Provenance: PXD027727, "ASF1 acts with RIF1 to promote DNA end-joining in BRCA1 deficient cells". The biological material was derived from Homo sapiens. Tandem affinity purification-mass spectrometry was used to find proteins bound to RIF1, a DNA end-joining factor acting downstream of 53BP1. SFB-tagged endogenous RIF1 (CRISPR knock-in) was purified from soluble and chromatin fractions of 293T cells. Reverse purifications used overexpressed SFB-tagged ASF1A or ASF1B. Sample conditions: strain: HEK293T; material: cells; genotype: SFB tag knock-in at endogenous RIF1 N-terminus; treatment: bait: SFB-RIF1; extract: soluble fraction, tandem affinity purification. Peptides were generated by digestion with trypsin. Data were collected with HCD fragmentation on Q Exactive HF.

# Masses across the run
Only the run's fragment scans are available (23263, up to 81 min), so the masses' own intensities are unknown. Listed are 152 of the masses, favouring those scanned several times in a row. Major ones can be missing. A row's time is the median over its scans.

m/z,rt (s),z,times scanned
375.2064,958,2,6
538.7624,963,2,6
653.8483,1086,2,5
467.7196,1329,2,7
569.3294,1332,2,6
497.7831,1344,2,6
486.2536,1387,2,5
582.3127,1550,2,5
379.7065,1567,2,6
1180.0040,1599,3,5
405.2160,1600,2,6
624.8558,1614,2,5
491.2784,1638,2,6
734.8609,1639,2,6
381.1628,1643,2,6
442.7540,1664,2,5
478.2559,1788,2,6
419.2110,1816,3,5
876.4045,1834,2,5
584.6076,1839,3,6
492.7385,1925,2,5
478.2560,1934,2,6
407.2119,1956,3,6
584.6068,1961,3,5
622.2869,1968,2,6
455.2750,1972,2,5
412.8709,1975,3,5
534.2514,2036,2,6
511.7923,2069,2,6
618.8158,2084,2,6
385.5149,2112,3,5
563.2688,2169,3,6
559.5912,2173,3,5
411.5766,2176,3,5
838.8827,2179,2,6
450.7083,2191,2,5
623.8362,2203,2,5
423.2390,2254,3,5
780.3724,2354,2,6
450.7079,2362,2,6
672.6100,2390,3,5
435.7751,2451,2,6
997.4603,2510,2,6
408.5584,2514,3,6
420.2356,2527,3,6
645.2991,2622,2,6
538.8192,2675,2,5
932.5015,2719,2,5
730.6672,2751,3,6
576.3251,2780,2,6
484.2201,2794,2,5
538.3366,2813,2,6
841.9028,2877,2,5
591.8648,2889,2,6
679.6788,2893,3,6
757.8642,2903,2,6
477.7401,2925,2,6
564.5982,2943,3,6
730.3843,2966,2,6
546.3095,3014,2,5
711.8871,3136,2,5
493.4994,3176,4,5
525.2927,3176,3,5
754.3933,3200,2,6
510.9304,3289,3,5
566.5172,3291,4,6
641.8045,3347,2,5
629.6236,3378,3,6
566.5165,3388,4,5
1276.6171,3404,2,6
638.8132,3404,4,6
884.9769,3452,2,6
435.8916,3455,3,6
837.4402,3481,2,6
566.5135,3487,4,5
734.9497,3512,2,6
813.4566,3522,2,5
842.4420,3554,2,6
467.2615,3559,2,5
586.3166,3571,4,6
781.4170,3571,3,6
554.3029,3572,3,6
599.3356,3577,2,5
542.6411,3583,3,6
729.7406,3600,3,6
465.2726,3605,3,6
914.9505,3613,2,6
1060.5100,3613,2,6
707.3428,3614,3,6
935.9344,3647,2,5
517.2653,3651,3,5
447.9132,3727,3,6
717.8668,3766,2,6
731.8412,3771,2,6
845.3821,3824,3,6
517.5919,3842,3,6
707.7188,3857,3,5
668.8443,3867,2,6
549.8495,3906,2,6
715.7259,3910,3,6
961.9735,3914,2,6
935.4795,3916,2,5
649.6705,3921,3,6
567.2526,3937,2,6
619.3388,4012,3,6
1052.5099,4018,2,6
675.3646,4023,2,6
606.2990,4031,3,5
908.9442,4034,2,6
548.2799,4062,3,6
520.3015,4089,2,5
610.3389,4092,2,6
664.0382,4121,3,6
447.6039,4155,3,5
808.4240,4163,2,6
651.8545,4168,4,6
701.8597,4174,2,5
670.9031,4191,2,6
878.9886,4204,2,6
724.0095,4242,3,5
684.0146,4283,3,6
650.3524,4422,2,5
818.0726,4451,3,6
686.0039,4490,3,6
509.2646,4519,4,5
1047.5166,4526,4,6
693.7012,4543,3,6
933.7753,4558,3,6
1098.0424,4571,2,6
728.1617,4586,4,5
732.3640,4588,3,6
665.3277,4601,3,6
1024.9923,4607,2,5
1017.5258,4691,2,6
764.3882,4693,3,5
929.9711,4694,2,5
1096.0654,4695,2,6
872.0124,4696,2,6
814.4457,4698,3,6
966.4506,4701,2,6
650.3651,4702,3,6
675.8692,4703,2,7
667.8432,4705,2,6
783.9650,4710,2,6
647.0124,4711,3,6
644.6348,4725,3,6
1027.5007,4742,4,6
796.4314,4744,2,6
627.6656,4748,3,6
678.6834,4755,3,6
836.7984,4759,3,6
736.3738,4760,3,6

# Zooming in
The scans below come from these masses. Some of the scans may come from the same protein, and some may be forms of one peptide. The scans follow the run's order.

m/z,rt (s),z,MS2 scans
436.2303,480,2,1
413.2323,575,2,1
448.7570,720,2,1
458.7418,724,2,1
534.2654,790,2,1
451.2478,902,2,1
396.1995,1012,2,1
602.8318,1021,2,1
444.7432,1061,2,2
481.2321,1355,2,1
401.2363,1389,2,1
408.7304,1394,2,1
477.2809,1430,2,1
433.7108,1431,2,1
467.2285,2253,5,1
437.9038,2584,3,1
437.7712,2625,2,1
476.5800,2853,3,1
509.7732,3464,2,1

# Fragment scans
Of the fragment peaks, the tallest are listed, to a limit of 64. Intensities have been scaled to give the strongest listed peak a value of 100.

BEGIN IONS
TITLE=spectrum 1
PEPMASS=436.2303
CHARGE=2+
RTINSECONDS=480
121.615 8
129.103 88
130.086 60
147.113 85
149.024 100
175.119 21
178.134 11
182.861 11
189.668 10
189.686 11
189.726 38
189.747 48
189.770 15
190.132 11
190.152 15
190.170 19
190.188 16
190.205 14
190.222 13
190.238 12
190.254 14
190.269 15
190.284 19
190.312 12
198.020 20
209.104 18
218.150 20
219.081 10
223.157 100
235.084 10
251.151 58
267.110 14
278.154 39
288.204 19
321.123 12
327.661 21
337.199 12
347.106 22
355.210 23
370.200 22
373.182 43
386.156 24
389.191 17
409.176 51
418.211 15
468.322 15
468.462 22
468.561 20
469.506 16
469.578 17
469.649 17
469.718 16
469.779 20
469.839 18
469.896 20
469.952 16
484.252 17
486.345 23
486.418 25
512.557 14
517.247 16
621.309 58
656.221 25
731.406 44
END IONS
Suggested sequence: HIHEHAK
Estimated confidence: very strong, 98%
Other candidates: none close
Protein: Ubiquitin carboxyl-terminal hydrolase 22 (USP22, Q9UPT9)
Peak identities: 223.157: a2, 129.103: y1-H2O, 147.113: y1, 130.086: y1-NH3, 251.151: b2, 621.309: y5, 355.210: y3, 370.200: b3-H2O, 327.661: b5 2+, 218.150: y2, 484.252: y4, 517.247: b4, 337.199: y3-H2O

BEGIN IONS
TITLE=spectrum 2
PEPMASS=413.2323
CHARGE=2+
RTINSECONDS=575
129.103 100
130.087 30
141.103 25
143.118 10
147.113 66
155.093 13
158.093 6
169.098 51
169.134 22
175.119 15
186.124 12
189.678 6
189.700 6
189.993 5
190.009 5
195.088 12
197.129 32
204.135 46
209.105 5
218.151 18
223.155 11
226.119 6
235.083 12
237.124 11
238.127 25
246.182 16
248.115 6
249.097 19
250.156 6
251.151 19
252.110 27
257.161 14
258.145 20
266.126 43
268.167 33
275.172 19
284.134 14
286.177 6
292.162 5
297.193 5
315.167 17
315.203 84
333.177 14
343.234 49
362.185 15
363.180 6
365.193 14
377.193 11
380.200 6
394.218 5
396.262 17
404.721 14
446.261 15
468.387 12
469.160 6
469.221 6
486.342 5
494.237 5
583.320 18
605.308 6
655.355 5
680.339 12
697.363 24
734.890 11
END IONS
Suggested sequence: KNHLEGK
Estimated confidence: very strong, 99%
Other candidates: none close
Protein: Bifunctional phosphoribosylaminoimidazole carboxylase/phosphoribosylaminoimidazole succinocarboxamide synthetase (PAICS, P22234)
Peak identities: 129.103: y1-H2O, 147.113: y1, 204.135: y2, 130.087: y1-NH3, 697.363: y6, 583.320: y5, 315.167: y3-H2O, 446.261: y4, 404.721: precursor-NH3 2+, 333.177: y3, 365.193: internal NHL, 680.339: y6-NH3, 186.124: y2-H2O, 363.180: b3-NH3, 380.200: b3, 605.308: b5-NH3, 226.119: b2-NH3, 494.237: internal NHLE, 292.162: y5 2+

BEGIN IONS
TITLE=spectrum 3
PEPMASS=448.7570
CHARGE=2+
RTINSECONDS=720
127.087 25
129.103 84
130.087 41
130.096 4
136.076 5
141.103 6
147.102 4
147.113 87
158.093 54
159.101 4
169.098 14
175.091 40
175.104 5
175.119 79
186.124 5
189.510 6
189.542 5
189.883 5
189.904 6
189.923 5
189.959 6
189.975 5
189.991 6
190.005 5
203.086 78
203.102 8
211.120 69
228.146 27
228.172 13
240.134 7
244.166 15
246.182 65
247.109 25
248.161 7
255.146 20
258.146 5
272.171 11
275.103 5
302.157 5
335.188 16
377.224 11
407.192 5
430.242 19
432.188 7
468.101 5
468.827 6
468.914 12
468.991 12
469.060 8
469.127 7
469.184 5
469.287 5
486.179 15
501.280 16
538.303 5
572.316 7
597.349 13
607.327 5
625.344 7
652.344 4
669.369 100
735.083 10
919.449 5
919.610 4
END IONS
Suggested sequence: ARPAAASPR
Estimated confidence: very strong, 99%
Other candidates: none close
Protein: LEM domain-containing protein 2 (LEMD2, Q8NC56)
Peak identities: 669.369: y7, 175.119: y1, 211.120: b2-NH3, 158.093: y1-NH3, 228.146: b2, 255.146: y2-NH3, 430.242: y4, 335.188: y7 2+, 501.280: y5, 597.349: a7, 272.171: y2, 625.344: b7, 572.316: y6, 240.134: internal PAA, 607.327: b7-H2O, 652.344: y7-NH3

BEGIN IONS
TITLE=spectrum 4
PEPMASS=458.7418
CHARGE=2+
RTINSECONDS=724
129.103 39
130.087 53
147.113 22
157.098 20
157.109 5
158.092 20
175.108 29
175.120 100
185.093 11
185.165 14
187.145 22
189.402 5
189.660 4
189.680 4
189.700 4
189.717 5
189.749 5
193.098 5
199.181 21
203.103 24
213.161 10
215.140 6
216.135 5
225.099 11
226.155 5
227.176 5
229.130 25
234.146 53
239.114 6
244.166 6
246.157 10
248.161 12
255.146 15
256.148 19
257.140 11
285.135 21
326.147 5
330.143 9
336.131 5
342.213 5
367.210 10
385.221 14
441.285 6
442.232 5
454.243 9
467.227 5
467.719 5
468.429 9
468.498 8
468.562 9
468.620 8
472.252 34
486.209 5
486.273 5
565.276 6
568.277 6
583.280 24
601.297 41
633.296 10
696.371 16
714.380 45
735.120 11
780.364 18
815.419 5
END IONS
Suggested sequence: TTIESHTK
Estimated confidence: very strong, 99%
Other candidates: none close
Protein: Nuclear pore complex protein Nup214 (NUP214, P35658)
Peak identities: 130.087: y1-NH3, 714.380: y6, 601.297: y5, 129.103: y1-H2O, 472.252: y4, 175.108: a2, 583.280: y5-H2O, 203.103: b2, 147.113: y1, 696.371: y6-H2O, 385.221: y3, 248.161: y2, 185.093: b2-H2O, 367.210: y3-H2O, 454.243: y4-H2O, 326.147: internal SHT, 467.227: internal IESH

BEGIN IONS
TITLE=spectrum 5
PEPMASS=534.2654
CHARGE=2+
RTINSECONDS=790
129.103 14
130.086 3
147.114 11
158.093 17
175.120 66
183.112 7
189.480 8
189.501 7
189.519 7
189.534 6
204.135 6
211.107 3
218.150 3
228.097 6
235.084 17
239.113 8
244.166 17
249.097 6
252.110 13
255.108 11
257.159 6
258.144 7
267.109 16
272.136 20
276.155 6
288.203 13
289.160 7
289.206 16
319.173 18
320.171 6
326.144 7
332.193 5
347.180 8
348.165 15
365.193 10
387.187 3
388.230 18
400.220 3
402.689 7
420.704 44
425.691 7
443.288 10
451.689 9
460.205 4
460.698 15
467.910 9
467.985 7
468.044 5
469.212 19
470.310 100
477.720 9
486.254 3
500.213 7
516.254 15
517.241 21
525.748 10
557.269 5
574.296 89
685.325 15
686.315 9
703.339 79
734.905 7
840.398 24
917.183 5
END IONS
Suggested sequence: INHEGEVNR
Estimated confidence: very strong, 99%
Other candidates: none close
Protein: Histone-binding protein RBBP7 (RBBP7, Q16576) (or a close relative)
Peak identities: 574.296: y5, 703.339: y6, 175.120: y1, 420.704: y7 2+, 840.398: y7, 272.136: y2-NH3, 469.212: y8-NH3 2+, 388.230: y3, 158.093: y1-NH3, 267.109: internal HE, 348.165: b3-NH3, 685.325: y6-H2O, 252.110: internal NH, 525.748: precursor-NH3 2+, 365.193: b3, 477.720: y8 2+, 686.315: y6-NH3, 239.113: internal HE-CO, 347.180: b3-H2O, 289.160: y2, 249.097: internal HE-H2O, 557.269: y5-NH3, 211.107: b2-NH3

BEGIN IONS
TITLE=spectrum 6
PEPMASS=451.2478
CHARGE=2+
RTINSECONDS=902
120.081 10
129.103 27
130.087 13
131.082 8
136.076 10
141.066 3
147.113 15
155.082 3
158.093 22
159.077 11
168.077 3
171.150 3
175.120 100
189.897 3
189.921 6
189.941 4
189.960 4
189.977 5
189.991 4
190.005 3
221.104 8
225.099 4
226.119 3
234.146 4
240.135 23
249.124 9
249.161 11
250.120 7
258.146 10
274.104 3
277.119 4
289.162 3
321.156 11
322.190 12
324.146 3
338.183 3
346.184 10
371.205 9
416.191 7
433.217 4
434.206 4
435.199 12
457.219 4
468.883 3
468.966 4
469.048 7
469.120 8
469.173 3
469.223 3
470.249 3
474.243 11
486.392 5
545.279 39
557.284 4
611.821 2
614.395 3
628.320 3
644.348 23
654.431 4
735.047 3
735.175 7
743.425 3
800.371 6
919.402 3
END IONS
Suggested sequence: GTVVAQGGGR
Estimated confidence: very strong, 99%
Other candidates: none close
Protein: Protein unc-45 homolog A (UNC45A, Q9H3U1)
Peak identities: 175.120: y1, 545.279: y6, 644.348: y7, 240.135: b3-H2O, 158.093: y1-NH3, 159.077: b2, 474.243: y5, 346.184: y4, 258.146: b3, 131.082: a2, 457.219: y5-NH3, 141.066: b2-H2O, 289.162: y3

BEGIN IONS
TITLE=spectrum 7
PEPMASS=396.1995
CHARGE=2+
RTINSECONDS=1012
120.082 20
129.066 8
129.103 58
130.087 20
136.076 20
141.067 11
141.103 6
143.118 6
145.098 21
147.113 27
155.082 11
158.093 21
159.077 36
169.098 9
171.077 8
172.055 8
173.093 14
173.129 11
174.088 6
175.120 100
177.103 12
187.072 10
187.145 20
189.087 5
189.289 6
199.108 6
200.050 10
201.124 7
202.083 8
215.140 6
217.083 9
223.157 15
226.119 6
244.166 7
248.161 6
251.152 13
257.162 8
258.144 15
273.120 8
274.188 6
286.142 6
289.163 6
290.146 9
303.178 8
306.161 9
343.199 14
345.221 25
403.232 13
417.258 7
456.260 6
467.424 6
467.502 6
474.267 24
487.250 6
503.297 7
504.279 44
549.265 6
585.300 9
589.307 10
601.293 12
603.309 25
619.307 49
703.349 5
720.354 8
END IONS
Suggested sequence: ATDTLDR
Estimated confidence: very strong, 99%
Other candidates: none close
Protein: Ribosome-releasing factor 2, mitochondrial (GFM2, Q969S9)
Peak identities: 175.120: y1, 619.307: y5, 504.279: y4, 158.093: y1-NH3, 145.098: a2, 173.093: b2, 403.232: y3, 601.293: y5-H2O, 155.082: b2-H2O, 290.146: y2, 720.354: y6, 273.120: y2-NH3, 487.250: y4-NH3

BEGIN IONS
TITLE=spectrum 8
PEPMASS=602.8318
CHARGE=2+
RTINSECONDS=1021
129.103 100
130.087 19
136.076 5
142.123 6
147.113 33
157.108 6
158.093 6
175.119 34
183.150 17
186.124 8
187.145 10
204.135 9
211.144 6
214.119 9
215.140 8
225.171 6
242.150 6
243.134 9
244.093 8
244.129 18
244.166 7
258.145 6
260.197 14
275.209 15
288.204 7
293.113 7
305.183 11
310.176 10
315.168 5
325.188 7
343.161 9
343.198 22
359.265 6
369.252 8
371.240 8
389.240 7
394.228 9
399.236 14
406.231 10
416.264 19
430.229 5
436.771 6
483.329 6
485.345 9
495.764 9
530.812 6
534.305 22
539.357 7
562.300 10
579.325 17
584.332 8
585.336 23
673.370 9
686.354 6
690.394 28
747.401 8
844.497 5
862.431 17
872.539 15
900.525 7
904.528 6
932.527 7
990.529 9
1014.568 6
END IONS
Suggested sequence: LTKDNNLTTGK
Estimated confidence: very strong, 99%
Other candidates: none close
Protein: CTP synthase 1 (CTPS1, P17812)
Peak identities: 129.103: y1-H2O, 147.113: y1, 130.087: y1-NH3, 862.431: y8, 305.183: y3, 187.145: a2, 406.231: y4, 990.529: y9, 204.135: y2, 495.764: y9 2+, 215.140: b2, 747.401: y7, 186.124: y2-H2O, 686.354: b6

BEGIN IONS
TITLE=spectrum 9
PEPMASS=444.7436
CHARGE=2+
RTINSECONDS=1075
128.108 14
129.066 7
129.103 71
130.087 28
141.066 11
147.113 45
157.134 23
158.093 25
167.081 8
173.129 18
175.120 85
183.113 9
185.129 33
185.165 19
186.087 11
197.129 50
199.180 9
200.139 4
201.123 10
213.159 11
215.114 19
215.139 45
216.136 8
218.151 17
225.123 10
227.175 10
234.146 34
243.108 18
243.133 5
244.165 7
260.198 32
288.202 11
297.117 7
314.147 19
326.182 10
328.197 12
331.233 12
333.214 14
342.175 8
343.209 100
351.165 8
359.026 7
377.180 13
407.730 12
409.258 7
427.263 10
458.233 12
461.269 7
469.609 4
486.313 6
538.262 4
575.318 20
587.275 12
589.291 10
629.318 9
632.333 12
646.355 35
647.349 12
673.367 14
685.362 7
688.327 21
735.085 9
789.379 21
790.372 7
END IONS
Suggested sequence: ELANQVSK
Estimated confidence: strong, 95%
Other candidates: none close
Protein: Nucleolar RNA helicase 2 (DDX21, Q9NR30)
Peak identities: 129.103: y1-H2O, 215.139: a2, 147.113: y1, 646.355: y6, 234.146: y2, 130.087: y1-NH3, 575.318: y5, 314.147: internal ANQ, 333.214: y3, 225.123: b2-H2O, 216.136: y2-H2O, 461.269: y4, 243.133: b2, 538.262: b5-H2O

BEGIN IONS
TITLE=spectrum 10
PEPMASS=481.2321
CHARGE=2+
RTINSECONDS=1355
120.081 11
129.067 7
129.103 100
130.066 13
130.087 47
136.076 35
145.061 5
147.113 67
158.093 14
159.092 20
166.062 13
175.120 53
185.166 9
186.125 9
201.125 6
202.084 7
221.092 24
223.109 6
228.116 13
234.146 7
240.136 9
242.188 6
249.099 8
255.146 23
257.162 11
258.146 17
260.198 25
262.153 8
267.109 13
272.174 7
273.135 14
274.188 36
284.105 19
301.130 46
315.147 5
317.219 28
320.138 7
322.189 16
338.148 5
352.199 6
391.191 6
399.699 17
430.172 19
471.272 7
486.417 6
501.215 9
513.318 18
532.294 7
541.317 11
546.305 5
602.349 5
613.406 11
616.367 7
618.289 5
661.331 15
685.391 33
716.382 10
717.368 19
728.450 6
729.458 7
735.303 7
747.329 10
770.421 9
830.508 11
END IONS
Suggested sequence: YHEAWQK
Estimated confidence: very strong, 99%
Other candidates: none close
Protein: CTP synthase 1 (CTPS1, P17812)
Peak identities: 129.103: y1-H2O, 147.113: y1, 130.087: y1-NH3, 301.130: b2, 136.076: Y immonium, 159.092: W immonium, 430.172: b3, 399.699: y6 2+, 258.146: y2-NH3, 661.331: y5, 273.135: a2, 257.162: y2-H2O, 501.215: b4, 320.138: internal HEA-H2O, 532.294: y4, 391.191: y6-NH3 2+, 338.148: internal HEA

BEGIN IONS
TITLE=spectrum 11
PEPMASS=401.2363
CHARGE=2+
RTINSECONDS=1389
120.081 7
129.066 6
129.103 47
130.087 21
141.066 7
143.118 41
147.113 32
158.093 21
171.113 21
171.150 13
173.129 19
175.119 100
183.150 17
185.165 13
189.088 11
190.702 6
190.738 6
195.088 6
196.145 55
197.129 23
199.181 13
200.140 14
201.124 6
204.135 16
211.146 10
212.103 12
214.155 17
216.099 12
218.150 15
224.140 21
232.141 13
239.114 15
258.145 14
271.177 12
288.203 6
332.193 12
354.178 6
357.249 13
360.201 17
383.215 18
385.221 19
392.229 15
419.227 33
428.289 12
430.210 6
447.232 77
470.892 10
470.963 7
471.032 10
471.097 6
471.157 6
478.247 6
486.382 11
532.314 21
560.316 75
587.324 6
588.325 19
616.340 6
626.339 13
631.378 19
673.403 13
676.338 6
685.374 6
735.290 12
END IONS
Suggested sequence: not identified

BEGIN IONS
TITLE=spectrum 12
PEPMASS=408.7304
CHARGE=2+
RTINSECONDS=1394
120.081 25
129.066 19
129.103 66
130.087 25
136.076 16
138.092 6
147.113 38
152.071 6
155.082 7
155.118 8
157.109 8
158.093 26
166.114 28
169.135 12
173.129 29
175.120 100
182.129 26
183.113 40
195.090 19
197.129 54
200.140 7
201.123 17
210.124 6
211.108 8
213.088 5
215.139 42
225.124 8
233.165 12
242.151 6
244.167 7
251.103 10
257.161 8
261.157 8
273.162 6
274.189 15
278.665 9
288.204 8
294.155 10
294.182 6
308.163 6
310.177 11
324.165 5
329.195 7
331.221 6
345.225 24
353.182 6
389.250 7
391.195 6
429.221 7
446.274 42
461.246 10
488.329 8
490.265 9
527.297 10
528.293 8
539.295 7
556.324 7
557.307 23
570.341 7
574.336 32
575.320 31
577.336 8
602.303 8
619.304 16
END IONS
Suggested sequence: none found

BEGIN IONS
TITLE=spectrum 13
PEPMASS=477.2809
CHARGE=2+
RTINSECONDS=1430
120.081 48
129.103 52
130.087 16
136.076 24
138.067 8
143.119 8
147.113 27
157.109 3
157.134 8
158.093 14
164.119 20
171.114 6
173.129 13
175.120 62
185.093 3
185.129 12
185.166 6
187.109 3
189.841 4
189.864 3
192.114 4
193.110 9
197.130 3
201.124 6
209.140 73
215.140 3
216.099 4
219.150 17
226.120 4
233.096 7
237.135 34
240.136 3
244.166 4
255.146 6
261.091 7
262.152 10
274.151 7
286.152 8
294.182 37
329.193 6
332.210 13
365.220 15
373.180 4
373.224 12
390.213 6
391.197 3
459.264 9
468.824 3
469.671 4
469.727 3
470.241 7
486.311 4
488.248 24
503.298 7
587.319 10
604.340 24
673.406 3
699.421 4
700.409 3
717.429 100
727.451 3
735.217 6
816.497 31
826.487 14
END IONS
Suggested sequence: HVITLSQR
Estimated confidence: very strong, 99%
Other candidates: none close
Protein: E3 ubiquitin-protein ligase Midline-1 (MID1, O15344)
Peak identities: 717.429: y6, 209.140: a2, 175.120: y1, 237.135: b2, 816.497: y7, 604.340: y5, 158.093: y1-NH3, 173.129: internal LS-CO, 332.210: b3-H2O, 587.319: y5-NH3, 286.152: y2-NH3, 503.298: y4, 390.213: y3, 201.124: internal LS, 216.099: internal SQ, 699.421: y6-H2O, 215.140: internal IT, 197.130: internal IT-H2O, 157.109: y1-H2O

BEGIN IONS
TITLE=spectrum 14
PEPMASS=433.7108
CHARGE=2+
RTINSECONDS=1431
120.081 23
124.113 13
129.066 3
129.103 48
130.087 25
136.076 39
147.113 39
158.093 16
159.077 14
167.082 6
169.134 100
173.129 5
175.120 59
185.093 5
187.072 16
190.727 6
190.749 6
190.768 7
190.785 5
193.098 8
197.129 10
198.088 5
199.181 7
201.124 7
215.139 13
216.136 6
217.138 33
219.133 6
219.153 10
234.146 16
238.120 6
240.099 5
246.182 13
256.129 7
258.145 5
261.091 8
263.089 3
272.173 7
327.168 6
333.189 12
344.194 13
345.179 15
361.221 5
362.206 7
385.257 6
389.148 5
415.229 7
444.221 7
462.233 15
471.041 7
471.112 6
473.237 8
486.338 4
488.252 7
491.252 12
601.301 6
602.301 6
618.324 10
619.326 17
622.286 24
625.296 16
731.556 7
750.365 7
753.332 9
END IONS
Suggested sequence: LMMEQSK
Estimated confidence: very strong, 99%
Other candidates: none close
Protein: A-kinase anchor protein 8-like (AKAP8L, Q9ULX6)
Peak identities: 129.103: y1-H2O, 147.113: y1, 217.138: a2, 130.087: y1-NH3, 622.286: y5, 234.146: y2, 345.179: y3-NH3, 344.194: y3-H2O, 491.252: y4, 753.332: y6, 473.237: y4-H2O, 362.206: y3, 216.136: y2-H2O, 389.148: internal MEQ

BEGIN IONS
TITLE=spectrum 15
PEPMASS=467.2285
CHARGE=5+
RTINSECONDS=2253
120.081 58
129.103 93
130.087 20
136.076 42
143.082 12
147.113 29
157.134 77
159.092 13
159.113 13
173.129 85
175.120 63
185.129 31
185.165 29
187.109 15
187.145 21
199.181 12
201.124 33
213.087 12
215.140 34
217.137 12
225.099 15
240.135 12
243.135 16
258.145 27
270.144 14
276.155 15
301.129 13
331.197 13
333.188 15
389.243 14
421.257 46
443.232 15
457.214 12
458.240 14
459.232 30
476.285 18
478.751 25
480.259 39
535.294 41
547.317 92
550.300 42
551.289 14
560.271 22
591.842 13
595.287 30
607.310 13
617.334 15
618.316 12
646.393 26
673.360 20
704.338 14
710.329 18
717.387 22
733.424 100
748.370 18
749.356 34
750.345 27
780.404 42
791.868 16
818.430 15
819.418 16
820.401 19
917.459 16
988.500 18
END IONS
Suggested sequence: ALLNNSHYYHMAHGKDFASR
Estimated confidence: very strong, 99%
Other candidates: none close
Protein: Dihydrolipoyl dehydrogenase, mitochondrial (DLD, P09622)
Peak identities: 157.134: a2, 175.120: y1, 120.081: F immonium, 780.404: y7, 136.076: Y immonium, 480.259: y4, 185.129: b2, 595.287: y5, 459.232: y8 2+, 560.271: y10 2+, 710.329: y12 2+, 988.500: y9, 791.868: y13 2+, 917.459: y8, 333.188: y3

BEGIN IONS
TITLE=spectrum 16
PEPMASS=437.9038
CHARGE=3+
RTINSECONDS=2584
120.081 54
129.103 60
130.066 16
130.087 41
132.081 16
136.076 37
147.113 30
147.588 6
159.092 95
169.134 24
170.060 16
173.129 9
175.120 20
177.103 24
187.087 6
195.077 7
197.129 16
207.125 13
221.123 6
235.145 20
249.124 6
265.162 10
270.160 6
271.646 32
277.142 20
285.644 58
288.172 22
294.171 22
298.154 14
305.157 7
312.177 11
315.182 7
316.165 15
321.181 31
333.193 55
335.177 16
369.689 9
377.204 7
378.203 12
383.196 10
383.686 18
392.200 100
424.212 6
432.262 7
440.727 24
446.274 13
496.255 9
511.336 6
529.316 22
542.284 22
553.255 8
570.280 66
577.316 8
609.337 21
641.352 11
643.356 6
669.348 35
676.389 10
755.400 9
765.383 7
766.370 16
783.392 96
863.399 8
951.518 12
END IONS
Suggested sequence: HRFEVNPVWK
Estimated confidence: very strong, 99%
Other candidates: none close
Protein: CTP synthase 1 (CTPS1, P17812)
Peak identities: 392.200: b6 2+, 783.392: b6, 159.092: W immonium, 570.280: b4, 129.103: y1-H2O, 285.644: b4 2+, 333.193: y2, 120.081: F immonium, 130.087: y1-NH3, 669.348: b5, 147.113: y1, 440.727: b7 2+, 169.134: internal PV-CO, 542.284: a4, 294.171: b2, 529.316: y4, 277.142: b2-NH3, 383.686: b6-NH3 2+, 197.129: internal PV, 335.177: b5 2+, 766.370: b6-NH3, 316.165: y2-NH3, 641.352: a5, 383.196: b6-H2O 2+, 265.162: y4 2+, 755.400: a6, 553.255: b4-NH3, 432.262: y3, 765.383: b6-H2O, 315.182: y2-H2O, 221.123: b3 2+, 147.588: b2 2+, 643.356: y5, 424.212: b3-NH3

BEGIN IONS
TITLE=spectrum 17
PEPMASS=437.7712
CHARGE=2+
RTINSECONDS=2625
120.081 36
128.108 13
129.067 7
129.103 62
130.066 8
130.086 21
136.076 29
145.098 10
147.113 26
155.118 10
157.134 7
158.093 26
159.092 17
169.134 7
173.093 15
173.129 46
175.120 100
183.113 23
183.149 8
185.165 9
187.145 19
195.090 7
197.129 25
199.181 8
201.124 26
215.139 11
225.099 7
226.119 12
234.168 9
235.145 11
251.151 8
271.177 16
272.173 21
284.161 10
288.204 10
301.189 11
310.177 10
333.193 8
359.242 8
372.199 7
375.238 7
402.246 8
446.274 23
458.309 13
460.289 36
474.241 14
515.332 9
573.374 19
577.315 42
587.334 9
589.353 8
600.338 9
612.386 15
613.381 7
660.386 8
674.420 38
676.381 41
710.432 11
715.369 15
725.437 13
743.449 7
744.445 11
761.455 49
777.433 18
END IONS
Suggested sequence: ISTLTALR
Estimated confidence: very strong, 99%
Other candidates: none close
Protein: FAST kinase domain-containing protein 2, mitochondrial (FASTKD2, Q9NYY8)
Peak identities: 175.120: y1, 761.455: y7, 173.129: a2, 674.420: y6, 460.289: y4, 201.124: b2, 158.093: y1-NH3, 183.113: b2-H2O, 573.374: y5, 271.177: y2-NH3, 288.204: y2, 284.161: b3-H2O, 359.242: y3, 743.449: y7-H2O

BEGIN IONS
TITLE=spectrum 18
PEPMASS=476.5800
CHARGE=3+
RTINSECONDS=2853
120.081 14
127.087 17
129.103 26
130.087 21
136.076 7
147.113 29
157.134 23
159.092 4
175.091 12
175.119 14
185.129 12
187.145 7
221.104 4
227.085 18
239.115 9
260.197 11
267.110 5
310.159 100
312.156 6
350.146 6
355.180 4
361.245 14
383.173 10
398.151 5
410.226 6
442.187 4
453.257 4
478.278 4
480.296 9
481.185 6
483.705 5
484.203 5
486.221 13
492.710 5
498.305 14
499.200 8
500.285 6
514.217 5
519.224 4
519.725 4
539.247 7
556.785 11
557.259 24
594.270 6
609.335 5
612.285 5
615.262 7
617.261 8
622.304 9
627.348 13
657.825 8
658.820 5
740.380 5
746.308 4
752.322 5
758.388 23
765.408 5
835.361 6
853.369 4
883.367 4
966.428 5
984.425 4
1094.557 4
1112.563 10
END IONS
Suggested sequence: SLTEYMQSVELK
Estimated confidence: moderate, 65%
Other candidates: GFWFDAEITTLK, very weak, 15%
Another sequence also explains some of the peaks.
Protein: Kinesin heavy chain isoform 5A (KIF5A, Q12840), if the peptide is right
Peak identities for the first candidate: 147.113: y1, 129.103: y1-H2O, 130.087: y1-NH3, 260.197: y2, 136.076: Y immonium, 594.270: b5, 835.361: b7-H2O, 853.369: b7

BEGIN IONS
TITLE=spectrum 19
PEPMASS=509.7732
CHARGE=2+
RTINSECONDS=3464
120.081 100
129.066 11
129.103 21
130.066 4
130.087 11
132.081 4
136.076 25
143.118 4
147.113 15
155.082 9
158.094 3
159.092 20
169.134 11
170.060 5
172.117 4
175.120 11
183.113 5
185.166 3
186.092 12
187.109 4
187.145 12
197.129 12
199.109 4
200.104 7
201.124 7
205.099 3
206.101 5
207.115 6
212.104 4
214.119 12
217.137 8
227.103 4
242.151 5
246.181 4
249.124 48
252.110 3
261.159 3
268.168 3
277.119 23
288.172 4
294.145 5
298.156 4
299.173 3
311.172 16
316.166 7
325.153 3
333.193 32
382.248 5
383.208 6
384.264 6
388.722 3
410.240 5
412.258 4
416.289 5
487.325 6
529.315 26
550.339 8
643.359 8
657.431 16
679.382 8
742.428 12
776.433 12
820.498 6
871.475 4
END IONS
Compared with scan 16, this peptide measures about 293.16 Da lighter. The peaks in common include scan 16's y1, y2, y4 and y5. Shifted by that mass: scan 16's b4 to 277.119 (b2 here).
Suggested sequence: FEVNPVWK
Estimated confidence: very strong, 99%
Other candidates: none close
Protein: CTP synthase 1 (CTPS1, P17812)
Peak identities: 120.081: F immonium, 249.124: a2, 333.193: y2, 529.315: y4, 277.119: b2, 129.103: y1-H2O, 159.092: W immonium, 311.172: internal VNP, 147.113: y1, 742.428: y6, 197.129: internal PV, 214.119: internal VN, 169.134: internal PV-CO, 130.087: y1-NH3, 643.359: y5, 316.166: y2-NH3, 383.208: internal PVW, 410.240: internal VNPV, 871.475: y7, 212.104: internal NP

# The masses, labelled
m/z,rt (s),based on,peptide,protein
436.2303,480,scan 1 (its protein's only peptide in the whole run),HIHEHAK,USP22 (rests on one peptide)
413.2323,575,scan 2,KNHLEGK,PAICS
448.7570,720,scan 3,ARPAAASPR,LEMD2
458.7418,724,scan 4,TTIESHTK,NUP214
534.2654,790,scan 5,INHEGEVNR,RBBP7 (or a close relative)
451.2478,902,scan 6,GTVVAQGGGR,UNC45A
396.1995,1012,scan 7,ATDTLDR,GFM2
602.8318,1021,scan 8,LTKDNNLTTGK,CTPS1
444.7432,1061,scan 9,ELANQVSK,DDX21
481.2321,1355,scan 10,YHEAWQK,CTPS1
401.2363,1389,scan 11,no label,-
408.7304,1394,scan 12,no label,-
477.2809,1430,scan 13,HVITLSQR,MID1
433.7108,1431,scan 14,LMMEQSK,AKAP8L
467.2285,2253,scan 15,ALLNNSHYYHMAHGKDFASR,DLD
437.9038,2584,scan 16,HRFEVNPVWK,CTPS1
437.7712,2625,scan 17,ISTLTALR,FASTKD2
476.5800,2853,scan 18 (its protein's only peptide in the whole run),SLTEYMQSVELK (uncertain),"KIF5A, if the peptide is right (rests on one peptide)"
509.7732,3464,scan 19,FEVNPVWK,CTPS1

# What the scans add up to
- Scans 8, 10, 16 and 19: 4 peptides of CTP synthase 1 (CTPS1, P17812). These scans cover residues 82-92, 354-360 and 480-489 of its 591 residues.